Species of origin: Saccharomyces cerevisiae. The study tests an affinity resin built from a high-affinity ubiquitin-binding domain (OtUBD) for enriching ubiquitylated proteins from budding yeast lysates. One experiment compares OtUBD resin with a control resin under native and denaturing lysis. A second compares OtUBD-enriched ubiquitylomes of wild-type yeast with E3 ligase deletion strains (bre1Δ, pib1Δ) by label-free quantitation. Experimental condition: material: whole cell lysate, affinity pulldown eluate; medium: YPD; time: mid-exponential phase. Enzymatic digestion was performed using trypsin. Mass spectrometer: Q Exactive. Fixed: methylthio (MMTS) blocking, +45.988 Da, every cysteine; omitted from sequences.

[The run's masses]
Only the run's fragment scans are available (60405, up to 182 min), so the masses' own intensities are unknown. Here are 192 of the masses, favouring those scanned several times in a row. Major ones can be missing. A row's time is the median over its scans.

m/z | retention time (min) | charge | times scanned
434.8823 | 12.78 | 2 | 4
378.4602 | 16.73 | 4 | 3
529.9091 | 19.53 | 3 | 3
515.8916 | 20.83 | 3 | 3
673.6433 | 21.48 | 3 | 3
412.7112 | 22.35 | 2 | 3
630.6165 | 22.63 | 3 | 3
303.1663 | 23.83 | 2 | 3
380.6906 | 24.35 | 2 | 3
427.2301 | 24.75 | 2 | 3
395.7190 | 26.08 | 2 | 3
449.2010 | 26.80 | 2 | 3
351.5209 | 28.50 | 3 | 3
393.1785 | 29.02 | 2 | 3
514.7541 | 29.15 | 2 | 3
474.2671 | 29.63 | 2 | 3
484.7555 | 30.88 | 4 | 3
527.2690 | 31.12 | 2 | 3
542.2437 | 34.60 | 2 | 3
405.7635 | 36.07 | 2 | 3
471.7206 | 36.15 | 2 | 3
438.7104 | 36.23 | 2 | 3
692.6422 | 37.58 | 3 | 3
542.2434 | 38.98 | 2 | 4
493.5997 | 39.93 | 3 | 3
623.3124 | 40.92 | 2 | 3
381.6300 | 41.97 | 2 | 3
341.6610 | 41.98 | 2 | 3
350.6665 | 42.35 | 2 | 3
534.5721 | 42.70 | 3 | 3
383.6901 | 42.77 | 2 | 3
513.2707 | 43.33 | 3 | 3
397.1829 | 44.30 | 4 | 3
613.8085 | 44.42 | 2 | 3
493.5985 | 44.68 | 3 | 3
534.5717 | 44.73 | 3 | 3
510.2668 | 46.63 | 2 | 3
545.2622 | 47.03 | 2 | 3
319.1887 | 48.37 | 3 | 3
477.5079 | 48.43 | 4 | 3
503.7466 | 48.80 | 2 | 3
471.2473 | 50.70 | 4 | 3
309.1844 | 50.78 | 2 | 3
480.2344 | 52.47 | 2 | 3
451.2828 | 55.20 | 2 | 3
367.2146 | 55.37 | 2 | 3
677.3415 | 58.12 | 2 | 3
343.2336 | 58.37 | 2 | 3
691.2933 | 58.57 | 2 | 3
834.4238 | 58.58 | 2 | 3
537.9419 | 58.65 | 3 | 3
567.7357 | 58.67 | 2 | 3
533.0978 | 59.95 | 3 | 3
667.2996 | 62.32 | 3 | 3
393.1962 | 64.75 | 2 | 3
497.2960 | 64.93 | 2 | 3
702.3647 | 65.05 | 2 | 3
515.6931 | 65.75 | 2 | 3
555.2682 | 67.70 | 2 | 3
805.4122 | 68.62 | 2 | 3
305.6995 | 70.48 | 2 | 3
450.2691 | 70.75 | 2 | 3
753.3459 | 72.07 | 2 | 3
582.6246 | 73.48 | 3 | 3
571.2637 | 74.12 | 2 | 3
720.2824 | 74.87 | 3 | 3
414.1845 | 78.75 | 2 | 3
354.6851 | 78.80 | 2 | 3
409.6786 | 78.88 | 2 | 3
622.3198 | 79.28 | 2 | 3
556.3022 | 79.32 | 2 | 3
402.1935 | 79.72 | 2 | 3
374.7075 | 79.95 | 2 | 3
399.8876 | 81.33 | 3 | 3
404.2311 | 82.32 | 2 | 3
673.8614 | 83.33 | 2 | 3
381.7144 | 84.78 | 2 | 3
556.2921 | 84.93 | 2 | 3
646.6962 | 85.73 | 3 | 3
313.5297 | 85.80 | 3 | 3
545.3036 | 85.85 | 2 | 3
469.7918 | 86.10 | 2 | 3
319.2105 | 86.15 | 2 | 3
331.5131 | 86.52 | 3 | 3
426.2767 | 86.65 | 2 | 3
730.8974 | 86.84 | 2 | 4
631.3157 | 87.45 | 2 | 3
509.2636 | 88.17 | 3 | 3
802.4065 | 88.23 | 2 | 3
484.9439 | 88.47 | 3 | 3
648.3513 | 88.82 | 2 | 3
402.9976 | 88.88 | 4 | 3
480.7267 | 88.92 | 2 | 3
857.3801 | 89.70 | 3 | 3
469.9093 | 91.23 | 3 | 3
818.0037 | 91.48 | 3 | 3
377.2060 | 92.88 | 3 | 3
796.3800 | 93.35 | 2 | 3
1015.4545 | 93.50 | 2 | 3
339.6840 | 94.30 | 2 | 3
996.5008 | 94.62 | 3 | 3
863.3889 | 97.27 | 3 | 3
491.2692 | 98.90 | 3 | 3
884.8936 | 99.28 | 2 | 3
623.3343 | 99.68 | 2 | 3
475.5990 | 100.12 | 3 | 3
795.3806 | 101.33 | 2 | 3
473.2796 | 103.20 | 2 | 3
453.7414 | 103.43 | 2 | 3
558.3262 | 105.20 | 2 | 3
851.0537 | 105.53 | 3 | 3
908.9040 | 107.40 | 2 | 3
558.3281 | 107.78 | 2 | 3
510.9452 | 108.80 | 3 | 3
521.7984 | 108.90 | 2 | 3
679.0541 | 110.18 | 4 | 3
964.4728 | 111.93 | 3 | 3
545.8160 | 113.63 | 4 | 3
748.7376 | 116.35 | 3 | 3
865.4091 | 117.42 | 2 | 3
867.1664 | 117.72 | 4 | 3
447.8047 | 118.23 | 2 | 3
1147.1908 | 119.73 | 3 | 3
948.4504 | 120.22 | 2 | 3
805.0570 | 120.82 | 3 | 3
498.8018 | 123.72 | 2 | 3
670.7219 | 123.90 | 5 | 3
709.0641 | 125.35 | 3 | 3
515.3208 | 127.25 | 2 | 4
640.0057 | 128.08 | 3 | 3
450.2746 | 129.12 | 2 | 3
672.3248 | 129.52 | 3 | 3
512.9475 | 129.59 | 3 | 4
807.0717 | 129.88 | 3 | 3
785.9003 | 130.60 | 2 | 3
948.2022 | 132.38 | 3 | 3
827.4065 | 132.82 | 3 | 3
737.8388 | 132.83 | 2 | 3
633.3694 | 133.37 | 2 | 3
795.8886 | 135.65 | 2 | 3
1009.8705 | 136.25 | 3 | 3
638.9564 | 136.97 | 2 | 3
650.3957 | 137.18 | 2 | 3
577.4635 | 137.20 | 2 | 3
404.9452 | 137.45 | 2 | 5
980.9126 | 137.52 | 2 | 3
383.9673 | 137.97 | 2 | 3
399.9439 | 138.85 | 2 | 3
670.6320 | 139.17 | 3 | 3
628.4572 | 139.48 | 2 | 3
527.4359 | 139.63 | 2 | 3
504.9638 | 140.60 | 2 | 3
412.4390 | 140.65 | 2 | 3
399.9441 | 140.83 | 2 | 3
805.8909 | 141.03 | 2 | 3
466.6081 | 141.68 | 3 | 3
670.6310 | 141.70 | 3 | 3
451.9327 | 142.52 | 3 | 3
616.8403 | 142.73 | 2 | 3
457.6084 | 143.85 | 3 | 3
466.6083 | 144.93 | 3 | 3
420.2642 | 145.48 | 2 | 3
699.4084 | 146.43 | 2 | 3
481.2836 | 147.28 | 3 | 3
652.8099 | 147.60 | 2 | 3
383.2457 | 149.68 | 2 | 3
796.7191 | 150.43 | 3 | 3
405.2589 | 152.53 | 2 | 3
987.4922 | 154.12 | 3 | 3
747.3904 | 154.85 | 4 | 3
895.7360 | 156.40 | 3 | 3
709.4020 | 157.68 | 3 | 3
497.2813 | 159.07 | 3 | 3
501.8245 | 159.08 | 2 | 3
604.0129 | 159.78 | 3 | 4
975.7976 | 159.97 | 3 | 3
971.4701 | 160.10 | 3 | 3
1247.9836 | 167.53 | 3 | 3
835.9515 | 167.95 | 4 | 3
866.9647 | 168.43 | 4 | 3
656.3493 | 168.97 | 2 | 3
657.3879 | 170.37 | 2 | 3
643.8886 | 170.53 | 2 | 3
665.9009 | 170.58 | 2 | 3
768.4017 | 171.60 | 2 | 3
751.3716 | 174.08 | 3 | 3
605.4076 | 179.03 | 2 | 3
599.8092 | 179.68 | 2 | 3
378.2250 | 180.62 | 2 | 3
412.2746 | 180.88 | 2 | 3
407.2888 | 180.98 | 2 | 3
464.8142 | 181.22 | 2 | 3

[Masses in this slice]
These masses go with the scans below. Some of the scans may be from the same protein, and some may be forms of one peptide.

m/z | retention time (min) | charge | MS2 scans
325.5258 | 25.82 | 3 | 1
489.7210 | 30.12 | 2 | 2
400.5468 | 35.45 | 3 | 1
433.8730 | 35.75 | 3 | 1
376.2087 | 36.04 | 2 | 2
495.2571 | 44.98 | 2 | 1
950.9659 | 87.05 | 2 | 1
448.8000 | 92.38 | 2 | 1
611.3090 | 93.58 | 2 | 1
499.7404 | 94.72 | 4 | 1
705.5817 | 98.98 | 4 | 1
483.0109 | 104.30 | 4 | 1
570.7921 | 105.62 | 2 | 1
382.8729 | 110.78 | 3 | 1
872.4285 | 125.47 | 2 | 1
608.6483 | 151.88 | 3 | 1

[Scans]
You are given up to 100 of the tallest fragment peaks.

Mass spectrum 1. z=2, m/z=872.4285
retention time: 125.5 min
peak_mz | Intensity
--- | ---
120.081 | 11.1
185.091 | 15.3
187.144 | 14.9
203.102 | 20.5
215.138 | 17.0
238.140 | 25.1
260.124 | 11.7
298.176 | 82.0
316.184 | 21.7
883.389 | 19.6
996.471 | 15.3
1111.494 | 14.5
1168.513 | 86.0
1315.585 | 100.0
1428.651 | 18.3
Top hit: TTILFGDINEYSSQR (very high, 99%)
From: U3 small nucleolar RNA-associated protein 25 (UTP25, P40498)
Labelled peaks:
y(11): 1315.585
y(10): 1168.513
b(3)-H2O: 298.176
b(3): 316.184
b(2): 203.102
y(7): 883.389
y(12): 1428.651
int TI: 215.138
b(2)-H2O: 185.091
y(8): 996.471
int TI-CO: 187.144
y(9): 1111.494
imm(F): 120.081

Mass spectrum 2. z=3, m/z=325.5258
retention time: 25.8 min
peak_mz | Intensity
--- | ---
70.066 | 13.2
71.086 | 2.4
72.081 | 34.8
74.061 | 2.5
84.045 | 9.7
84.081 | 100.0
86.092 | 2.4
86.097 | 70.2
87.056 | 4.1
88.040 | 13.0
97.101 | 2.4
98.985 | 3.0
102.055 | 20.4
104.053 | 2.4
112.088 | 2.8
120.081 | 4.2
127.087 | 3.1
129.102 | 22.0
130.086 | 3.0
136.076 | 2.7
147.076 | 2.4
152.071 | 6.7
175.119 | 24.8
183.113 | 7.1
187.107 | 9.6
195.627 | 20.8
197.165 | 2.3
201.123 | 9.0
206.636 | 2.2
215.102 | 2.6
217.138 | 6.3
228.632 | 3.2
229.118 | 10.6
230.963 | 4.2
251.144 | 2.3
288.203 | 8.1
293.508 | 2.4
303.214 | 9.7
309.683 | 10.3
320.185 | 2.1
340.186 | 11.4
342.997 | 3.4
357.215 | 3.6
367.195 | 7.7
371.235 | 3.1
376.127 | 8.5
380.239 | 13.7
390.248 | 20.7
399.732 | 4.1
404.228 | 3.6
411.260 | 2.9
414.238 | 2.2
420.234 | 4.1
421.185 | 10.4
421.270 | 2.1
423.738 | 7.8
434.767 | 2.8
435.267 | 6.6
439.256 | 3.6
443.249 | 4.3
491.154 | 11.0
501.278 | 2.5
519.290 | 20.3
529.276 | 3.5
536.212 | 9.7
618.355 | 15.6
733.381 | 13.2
Top hit: KLDVESKR (very high, 99%)
From: Lysophosphatidic acid:oleoyl-CoA acyltransferase 1 (LOA1, Q06508)
Labelled peaks:
imm(K-NH3): 84.081
imm(L/I): 86.097
imm(V): 72.081
y(1): 175.119
y(3)^2: 195.627
y(3): 390.248
imm(E): 102.055
y(4): 519.290
y(5): 618.355
y(6): 733.381
imm(D): 88.040
b(3)-NH3: 340.186
int LD: 229.118
y(5)^2: 309.683
y(2): 303.214
imm(E-H2O): 84.045
int DV-CO: 187.107
int LD-CO: 201.123
y(7)^2: 423.738
y(6)^2: 367.195
b(3): 357.215
b(4)-NH3: 439.256
imm(R-NH3): 112.088
int DV: 215.102
y(4)-H2O: 501.278
y(4)-H2O^2: 251.144

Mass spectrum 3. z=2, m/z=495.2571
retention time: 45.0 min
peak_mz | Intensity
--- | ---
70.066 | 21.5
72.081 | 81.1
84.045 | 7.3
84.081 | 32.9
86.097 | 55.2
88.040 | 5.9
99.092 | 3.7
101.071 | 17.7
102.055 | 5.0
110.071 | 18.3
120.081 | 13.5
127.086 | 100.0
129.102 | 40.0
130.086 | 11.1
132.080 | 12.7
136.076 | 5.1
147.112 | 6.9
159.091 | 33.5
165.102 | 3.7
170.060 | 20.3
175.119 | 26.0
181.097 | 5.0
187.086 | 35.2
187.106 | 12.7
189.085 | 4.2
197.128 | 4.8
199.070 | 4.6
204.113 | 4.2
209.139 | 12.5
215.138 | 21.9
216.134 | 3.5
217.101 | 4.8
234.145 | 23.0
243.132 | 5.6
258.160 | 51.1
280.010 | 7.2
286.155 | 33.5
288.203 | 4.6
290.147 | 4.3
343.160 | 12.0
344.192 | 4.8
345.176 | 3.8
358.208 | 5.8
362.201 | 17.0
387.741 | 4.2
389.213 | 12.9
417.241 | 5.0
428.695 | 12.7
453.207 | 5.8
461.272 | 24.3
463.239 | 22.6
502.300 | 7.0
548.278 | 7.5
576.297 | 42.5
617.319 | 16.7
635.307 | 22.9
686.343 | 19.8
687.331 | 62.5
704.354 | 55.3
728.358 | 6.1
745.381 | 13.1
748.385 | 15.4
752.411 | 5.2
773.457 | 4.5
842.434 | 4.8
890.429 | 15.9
Top hit: VWQDVQSK (very high, 99%)
From: Saccharolysin (PRD1, P25375)
Labelled peaks:
imm(V): 72.081
y(6)-NH3: 687.331
y(6): 704.354
a(2): 258.160
y(5): 576.297
y(1)-H2O: 129.102
b(2): 286.155
imm(W): 159.091
imm(K-NH3): 84.081
y(4): 461.272
y(2): 234.145
y(6)-H2O: 686.343
imm(Q): 101.071
y(3): 362.201
y(7): 890.429
int QDV: 343.160
y(1)-NH3: 130.086
imm(Q-NH3): 84.045
y(1): 147.112
imm(D): 88.040
y(3)-H2O: 344.192
y(3)-NH3: 345.176
y(2)-H2O: 216.134

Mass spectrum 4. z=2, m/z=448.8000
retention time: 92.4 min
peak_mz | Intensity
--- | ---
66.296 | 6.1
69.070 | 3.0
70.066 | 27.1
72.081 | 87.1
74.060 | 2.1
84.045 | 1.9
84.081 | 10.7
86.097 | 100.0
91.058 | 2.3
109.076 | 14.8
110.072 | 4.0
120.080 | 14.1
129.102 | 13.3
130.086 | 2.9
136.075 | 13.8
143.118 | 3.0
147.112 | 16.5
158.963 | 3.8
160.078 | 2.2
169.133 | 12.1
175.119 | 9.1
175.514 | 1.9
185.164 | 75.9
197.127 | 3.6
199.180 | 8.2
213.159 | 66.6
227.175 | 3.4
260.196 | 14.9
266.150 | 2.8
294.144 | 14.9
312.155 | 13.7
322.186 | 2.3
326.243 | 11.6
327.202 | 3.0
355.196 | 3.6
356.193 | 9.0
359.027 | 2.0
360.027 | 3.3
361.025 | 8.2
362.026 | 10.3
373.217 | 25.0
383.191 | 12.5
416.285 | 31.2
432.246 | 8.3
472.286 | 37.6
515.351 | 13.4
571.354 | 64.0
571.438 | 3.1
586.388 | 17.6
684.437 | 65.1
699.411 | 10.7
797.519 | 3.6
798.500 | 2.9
Top hit: VLIVVPTR (very high, 99%)
From: U3 small nucleolar RNA-associated protein 25 (UTP25, P40498)
Labelled peaks:
imm(L/I): 86.097
imm(V): 72.081
a(2): 185.164
b(2): 213.159
y(6): 684.437
y(5): 571.354
y(4): 472.286
imm(P): 70.066
y(3): 373.217
int VP-CO: 169.133
b(3): 326.243
y(1): 175.119
y(3)-NH3: 356.193
int LI-CO: 199.180
int VP: 197.127
y(7): 797.519
int LI: 227.175
imm(T): 74.060

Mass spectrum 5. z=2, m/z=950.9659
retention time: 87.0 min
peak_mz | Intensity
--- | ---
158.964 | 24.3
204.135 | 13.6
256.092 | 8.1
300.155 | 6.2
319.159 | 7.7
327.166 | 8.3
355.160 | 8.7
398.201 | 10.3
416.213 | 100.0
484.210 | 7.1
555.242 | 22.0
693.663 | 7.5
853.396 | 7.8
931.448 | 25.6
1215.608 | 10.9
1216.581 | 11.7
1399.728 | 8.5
Top hit: EGSVEAINAVNNSSLPN[Deamidated]GK (high, 90%)
From: UBP3-associated protein BRE5 (BRE5, P53741)
Labelled peaks:
y(4): 416.213
y(9): 931.448
b(6)-H2O: 555.242
y(2): 204.135
y(12): 1215.608
y(4)-H2O: 398.201
b(4)-H2O: 355.160
y(14): 1399.728
b(3)-H2O: 256.092
b(9)-H2O: 853.396
y(3): 319.159
b(5)-H2O: 484.210
int VEA: 300.155

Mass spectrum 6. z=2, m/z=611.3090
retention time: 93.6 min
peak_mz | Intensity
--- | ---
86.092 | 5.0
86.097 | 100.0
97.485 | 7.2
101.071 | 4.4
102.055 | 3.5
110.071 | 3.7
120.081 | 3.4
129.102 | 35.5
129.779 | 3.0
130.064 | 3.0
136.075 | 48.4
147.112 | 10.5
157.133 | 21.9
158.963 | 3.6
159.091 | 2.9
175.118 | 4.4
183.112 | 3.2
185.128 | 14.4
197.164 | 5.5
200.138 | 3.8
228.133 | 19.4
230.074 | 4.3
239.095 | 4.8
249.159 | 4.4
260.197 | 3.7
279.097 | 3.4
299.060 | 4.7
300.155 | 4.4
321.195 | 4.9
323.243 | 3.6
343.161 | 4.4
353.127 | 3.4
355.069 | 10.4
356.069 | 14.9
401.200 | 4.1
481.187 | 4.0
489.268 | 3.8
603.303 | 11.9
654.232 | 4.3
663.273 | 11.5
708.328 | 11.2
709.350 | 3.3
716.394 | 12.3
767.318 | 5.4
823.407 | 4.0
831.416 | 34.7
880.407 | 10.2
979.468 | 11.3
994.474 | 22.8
Top hit: GGLYDINDNLK (very high, 99%)
From: Saccharolysin (PRD1, P25375)
Labelled peaks:
imm(L/I): 86.097
imm(Y): 136.075
y(1)-H2O: 129.102
y(7): 831.416
y(8): 994.474
b(3): 228.133
y(6): 716.394
y(5): 603.303
y(1): 147.112
int DIN: 343.161
int ND: 230.074
a(3): 200.138
y(4): 489.268
y(2): 260.197
int YD: 279.097

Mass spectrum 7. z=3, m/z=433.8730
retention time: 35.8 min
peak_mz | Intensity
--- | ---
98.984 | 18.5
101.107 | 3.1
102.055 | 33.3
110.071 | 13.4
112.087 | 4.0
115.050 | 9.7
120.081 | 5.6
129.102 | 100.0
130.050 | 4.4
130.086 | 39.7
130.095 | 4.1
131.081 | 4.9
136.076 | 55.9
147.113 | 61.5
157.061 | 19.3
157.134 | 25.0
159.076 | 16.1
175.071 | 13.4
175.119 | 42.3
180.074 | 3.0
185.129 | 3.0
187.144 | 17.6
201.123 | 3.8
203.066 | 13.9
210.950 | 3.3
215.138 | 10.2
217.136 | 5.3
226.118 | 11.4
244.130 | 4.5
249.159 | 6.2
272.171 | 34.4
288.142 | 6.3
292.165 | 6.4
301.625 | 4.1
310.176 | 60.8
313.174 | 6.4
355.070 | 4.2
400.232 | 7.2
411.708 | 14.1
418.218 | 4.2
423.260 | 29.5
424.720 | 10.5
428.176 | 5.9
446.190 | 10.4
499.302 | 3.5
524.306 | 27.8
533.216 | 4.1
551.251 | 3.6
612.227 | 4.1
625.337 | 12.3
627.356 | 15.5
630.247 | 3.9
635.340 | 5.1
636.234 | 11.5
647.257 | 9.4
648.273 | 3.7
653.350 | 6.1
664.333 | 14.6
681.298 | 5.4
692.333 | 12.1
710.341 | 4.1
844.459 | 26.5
Top hit: SDKDSNETLYK (very high, 99%)
From: Saccharolysin (PRD1, P25375)
Labelled peaks:
y(1)-H2O: 129.102
y(1): 147.113
y(2): 310.176
imm(Y): 136.076
y(1)-NH3: 130.086
imm(E): 102.055
y(3): 423.260
y(4): 524.306
b(2): 203.066
a(2): 175.071
b(4): 446.190
b(6): 647.257
y(2)-H2O: 292.165
y(5): 653.350
b(4)-H2O: 428.176
y(5)-H2O: 635.340
b(5): 533.216
imm(K): 101.107

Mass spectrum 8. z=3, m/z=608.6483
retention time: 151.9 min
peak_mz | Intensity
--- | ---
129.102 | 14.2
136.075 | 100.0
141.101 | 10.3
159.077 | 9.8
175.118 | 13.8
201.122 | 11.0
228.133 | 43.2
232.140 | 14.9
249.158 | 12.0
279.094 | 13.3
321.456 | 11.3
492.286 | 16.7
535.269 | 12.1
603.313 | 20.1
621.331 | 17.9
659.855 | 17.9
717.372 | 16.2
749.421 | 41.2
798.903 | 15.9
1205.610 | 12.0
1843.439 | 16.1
Compared with scan 6, this peptide measures about 602.32 Da heavier. Shared peaks include scan 6's b(3). Moved by the same mass: scan 6's y(1) to 749.421 (y(6) here), y(5) to 1205.610 (y(10) here).
Top hit: GGLYDINDNLKEFLGR (very high, 99%)
From: Saccharolysin (PRD1, P25375)
Labelled peaks:
imm(Y): 136.075
b(3): 228.133
y(6): 749.421
y(10)^2: 603.313
y(5): 621.331
y(11)^2: 659.855
y(4): 492.286
y(12)^2: 717.372
y(13)^2: 798.903
y(2): 232.140
y(1): 175.118
int YD: 279.094
y(10): 1205.610

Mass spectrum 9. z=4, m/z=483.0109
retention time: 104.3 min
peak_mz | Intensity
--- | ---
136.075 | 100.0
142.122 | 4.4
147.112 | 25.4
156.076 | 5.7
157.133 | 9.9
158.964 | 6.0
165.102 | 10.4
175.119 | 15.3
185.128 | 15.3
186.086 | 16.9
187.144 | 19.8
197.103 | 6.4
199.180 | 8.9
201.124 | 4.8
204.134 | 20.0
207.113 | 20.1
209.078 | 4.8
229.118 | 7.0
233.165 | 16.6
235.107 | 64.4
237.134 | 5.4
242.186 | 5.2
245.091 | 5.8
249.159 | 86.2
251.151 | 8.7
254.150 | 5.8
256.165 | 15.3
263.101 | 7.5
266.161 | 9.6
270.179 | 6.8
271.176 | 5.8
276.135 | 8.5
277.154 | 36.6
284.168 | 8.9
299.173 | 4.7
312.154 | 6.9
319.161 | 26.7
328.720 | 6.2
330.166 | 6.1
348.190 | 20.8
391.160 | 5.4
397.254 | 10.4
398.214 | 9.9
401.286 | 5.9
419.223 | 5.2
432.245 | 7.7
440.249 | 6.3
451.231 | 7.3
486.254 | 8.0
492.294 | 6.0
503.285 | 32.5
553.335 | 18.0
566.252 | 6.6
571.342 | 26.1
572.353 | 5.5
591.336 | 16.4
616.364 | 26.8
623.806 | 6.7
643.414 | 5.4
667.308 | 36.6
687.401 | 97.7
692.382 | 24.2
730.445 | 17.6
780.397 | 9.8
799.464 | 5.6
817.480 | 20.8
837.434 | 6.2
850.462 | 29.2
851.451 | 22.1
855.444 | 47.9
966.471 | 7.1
Top hit: LKLDTIDFQYTGHLHK (very high, 99%)
From: UBP3-associated protein BRE5 (BRE5, P53741)
Labelled peaks:
imm(Y): 136.075
y(7): 855.444
b(5): 571.342
y(1): 147.112
y(6): 692.382
b(5)-H2O: 553.335
y(5): 591.336
y(3): 397.254
y(2)-H2O: 266.161
y(2): 284.168
y(8)-NH3: 966.471
int LDT-H2O: 312.154
y(7)-H2O: 837.434
int LDT: 330.166
int DFQ: 391.160
y(7)-H2O^2: 419.223
b(2): 242.186

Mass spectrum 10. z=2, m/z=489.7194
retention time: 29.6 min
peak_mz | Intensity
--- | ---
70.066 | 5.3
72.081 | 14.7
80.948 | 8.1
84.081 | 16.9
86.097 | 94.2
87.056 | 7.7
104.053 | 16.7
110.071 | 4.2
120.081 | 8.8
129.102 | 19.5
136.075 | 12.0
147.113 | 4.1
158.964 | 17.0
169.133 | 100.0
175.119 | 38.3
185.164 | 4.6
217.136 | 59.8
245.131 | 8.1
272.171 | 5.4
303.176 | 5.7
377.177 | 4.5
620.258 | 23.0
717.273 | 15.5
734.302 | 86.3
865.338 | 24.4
Top hit: LMNENSDR (very high, 99%)
From: UBP3-associated protein BRE5 (BRE5, P53741)
Labelled peaks:
imm(L/I): 86.097
y(6): 734.302
a(2): 217.136
y(1): 175.119
y(7): 865.338
y(5): 620.258
imm(M): 104.053
y(6)-NH3: 717.273
b(2): 245.131
imm(N): 87.056
y(3): 377.177

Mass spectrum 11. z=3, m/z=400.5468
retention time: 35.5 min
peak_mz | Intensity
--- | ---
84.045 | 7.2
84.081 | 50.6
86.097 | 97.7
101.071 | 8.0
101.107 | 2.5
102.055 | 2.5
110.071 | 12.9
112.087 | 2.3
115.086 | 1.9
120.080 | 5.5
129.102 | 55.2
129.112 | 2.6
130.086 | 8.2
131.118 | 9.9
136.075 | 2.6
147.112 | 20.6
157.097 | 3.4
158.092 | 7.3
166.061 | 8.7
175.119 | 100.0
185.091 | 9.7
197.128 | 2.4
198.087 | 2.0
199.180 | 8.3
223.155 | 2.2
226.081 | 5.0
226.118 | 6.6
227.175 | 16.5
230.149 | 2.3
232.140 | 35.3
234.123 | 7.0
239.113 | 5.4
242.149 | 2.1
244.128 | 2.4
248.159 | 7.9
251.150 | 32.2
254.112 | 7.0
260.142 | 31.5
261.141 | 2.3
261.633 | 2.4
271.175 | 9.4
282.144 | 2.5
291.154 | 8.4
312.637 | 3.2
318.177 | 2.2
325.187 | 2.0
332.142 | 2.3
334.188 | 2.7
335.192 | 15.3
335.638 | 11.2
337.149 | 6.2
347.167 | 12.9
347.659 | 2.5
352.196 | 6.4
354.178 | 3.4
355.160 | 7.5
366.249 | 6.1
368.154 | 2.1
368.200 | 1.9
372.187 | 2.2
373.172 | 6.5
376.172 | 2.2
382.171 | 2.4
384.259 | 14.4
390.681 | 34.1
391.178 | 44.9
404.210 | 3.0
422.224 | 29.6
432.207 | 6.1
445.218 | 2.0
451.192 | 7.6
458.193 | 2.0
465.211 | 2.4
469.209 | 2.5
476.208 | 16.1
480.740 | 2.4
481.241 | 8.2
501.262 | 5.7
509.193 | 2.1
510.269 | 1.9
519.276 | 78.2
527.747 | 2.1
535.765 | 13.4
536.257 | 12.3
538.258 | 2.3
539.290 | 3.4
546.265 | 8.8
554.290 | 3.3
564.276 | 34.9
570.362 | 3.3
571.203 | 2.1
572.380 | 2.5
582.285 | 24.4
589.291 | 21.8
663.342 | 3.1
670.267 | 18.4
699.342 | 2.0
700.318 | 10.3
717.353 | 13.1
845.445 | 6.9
Top hit: IHTETVPSSTK (very high, 99%)
From: UBP3-associated protein BRE5 (BRE5, P53741)
Labelled peaks:
imm(L/I): 86.097
y(5): 519.276
y(1)-H2O: 129.102
imm(K-NH3): 84.081
b(5)-H2O: 564.276
b(2): 251.150
y(5)^2: 260.142
y(4): 422.224
b(5): 582.285
y(1): 147.112
y(3): 335.192
imm(H): 110.071
b(4): 481.241
y(1)-NH3: 130.086
y(2): 248.159
imm(E-H2O): 84.045
int PSST: 373.172
b(3): 352.196
y(5)-H2O: 501.262
a(5): 554.290
b(6)-H2O: 663.342
y(4)-H2O: 404.210
b(3)-H2O: 334.188
imm(K): 101.107
imm(E): 102.055
int TET: 332.142
y(2)-H2O: 230.149
a(2): 223.155
int HTE: 368.154

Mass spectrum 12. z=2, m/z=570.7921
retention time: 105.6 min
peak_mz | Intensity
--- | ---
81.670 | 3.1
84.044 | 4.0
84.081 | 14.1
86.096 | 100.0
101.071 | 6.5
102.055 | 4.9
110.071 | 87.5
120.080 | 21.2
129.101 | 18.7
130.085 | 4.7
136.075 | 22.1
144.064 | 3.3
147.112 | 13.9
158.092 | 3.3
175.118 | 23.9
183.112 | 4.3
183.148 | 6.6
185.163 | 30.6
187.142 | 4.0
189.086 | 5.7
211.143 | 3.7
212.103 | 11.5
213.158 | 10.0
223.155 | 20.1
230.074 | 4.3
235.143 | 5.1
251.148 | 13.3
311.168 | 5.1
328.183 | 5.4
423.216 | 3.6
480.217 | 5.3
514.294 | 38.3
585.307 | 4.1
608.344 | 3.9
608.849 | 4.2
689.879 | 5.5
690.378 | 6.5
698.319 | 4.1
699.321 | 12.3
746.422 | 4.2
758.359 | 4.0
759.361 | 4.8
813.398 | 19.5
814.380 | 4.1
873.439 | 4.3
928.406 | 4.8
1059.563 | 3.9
Top hit: LVDPMFQYK (high, 95%)
From: U3 small nucleolar RNA-associated protein 25 (UTP25, P40498)
Labelled peaks:
imm(L/I): 86.096
a(2): 185.163
imm(Y): 136.075
imm(F): 120.080
y(6): 813.398
y(1)-H2O: 129.101
imm(K-NH3): 84.081
y(1): 147.112
y(5)-NH3: 699.321
b(2): 213.158
imm(Q): 101.071
b(3): 328.183
y(7): 928.406
y(1)-NH3: 130.085
y(4): 585.307
b(7)-NH3: 814.380
imm(Q-NH3): 84.044

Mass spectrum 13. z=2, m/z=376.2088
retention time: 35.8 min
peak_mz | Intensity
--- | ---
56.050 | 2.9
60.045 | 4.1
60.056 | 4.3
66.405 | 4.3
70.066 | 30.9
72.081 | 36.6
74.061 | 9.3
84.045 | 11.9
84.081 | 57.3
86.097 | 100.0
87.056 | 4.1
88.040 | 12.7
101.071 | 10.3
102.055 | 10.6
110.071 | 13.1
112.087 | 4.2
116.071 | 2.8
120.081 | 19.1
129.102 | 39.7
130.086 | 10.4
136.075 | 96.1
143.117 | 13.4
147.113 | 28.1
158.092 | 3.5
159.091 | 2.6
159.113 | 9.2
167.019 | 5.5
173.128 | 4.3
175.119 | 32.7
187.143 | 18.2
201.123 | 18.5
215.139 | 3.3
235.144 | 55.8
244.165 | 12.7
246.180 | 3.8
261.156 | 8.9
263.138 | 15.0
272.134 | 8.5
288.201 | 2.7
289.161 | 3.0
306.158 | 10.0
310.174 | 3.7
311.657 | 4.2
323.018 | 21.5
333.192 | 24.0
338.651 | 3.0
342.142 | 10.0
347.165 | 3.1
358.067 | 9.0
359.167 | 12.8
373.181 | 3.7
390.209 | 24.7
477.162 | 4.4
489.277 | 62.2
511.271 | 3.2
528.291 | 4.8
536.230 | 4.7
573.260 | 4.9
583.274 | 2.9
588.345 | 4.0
Top hit: YVVTGGR (very high, 99%)
From: Ribosomal RNA-processing protein 9 (RRP9, Q06506)
Labelled peaks:
imm(Y): 136.075
y(5): 489.277
a(2): 235.144
imm(V): 72.081
y(1): 175.119
y(4): 390.209
b(2): 263.138
imm(T): 74.061
y(3)-NH3: 272.134
imm(R-NH3): 112.087
y(6): 588.345
y(4)-NH3: 373.181
y(1)-NH3: 158.092
y(3): 289.161

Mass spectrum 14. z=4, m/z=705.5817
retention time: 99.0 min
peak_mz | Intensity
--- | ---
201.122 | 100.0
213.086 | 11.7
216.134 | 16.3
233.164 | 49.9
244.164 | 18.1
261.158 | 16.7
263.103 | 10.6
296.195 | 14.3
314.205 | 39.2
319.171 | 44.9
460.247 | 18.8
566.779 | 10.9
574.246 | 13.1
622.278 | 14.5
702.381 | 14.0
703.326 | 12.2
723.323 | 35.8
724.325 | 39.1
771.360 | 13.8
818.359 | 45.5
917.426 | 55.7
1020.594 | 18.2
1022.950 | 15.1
Top hit: SILFDSLSDHENEEASKVDNEQGQK (high, 90%)
From: TATA-binding protein-associated factor MOT1 (MOT1, P32333)
Labelled peaks:
b(2): 201.122
y(8): 917.426
int LF-CO: 233.164
y(7): 818.359
b(3): 314.205
y(4): 460.247
int LF: 261.158
int SK: 216.134
b(3)-H2O: 296.195
y(6): 703.326
y(10)^2: 566.779

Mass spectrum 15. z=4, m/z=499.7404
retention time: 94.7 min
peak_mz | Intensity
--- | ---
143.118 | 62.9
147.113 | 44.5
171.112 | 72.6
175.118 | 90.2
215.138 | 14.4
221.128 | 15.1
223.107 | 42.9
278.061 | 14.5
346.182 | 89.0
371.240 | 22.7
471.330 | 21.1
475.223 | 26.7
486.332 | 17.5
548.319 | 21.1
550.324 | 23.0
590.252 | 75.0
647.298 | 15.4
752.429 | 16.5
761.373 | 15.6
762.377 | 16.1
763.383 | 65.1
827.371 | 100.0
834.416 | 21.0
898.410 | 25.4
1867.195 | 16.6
Top hit: SYKDYIHSGLELDEGNR (high, 90%)
From: Saccharolysin (PRD1, P25375)
Labelled peaks:
y(1): 175.118
y(3): 346.182
y(5): 590.252
a(2): 223.107
y(4): 475.223
b(11)^2: 647.298

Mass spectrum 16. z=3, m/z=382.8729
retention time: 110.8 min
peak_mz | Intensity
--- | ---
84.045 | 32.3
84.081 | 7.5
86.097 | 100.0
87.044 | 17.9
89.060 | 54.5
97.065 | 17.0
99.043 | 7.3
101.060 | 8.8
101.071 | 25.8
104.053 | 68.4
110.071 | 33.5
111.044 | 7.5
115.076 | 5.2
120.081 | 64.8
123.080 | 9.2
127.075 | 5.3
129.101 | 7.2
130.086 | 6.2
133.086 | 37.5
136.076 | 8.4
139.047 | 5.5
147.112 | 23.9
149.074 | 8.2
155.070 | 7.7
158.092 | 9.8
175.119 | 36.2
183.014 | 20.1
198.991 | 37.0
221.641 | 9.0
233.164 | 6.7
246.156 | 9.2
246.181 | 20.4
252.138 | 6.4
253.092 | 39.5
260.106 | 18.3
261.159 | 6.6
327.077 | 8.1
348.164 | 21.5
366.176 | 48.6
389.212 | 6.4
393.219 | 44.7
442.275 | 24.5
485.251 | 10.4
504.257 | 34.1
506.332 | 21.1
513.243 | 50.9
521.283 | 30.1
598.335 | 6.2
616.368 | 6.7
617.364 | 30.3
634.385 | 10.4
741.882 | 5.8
Top hit: HDIFLQFAR (very high, 99%)
From: Saccharolysin (PRD1, P25375)
Labelled peaks:
imm(L/I): 86.097
imm(F): 120.081
b(4): 513.243
b(3): 366.176
y(3): 393.219
b(2): 253.092
y(1): 175.119
y(4)-NH3: 504.257
imm(H): 110.071
imm(Q-NH3): 84.045
y(4): 521.283
imm(Q): 101.071
b(3)-H2O: 348.164
a(4): 485.251
y(1)-NH3: 158.092
y(2): 246.156
int IF-CO: 233.164
int IF: 261.159

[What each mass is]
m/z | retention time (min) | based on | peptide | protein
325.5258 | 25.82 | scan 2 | KLDVESKR | LOA1
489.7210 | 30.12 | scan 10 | LMNENSDR | BRE5
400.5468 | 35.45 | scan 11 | IHTETVPSSTK | BRE5
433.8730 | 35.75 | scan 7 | SDKDSNETLYK | PRD1
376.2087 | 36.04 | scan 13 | YVVTGGR | RRP9
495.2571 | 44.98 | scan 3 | VWQDVQSK | PRD1
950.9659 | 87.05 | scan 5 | EGSVEAINAVNNSSLPN[Deamidated]GK | BRE5
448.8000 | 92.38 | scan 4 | VLIVVPTR | UTP25
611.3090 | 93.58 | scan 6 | GGLYDINDNLK | PRD1
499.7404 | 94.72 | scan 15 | SYKDYIHSGLELDEGNR | PRD1
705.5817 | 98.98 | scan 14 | SILFDSLSDHENEEASKVDNEQGQK | MOT1
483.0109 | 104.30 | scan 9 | LKLDTIDFQYTGHLHK | BRE5
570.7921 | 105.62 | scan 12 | LVDPMFQYK | UTP25
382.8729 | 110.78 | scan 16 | HDIFLQFAR | PRD1
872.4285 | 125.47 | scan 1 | TTILFGDINEYSSQR | UTP25
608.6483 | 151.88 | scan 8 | GGLYDINDNLKEFLGR | PRD1

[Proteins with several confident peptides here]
- Scans 1, 4 and 12: 3 peptides of U3 small nucleolar RNA-associated protein 25 (UTP25, P40498). These scans cover residues 254-262, 322-329 and 600-614 of its 721 residues.
- Scans 3, 6, 7, 8, 15 and 16: 6 peptides of Saccharolysin (PRD1, P25375). These scans cover residues 131-147, 162-178, 229-239 and 682-697 of its 712 residues.
- Scans 5, 9, 10 and 11: 4 peptides of UBP3-associated protein BRE5 (BRE5, P53741). These scans cover residues 81-96, 233-243, 280-298 and 356-363 of its 515 residues.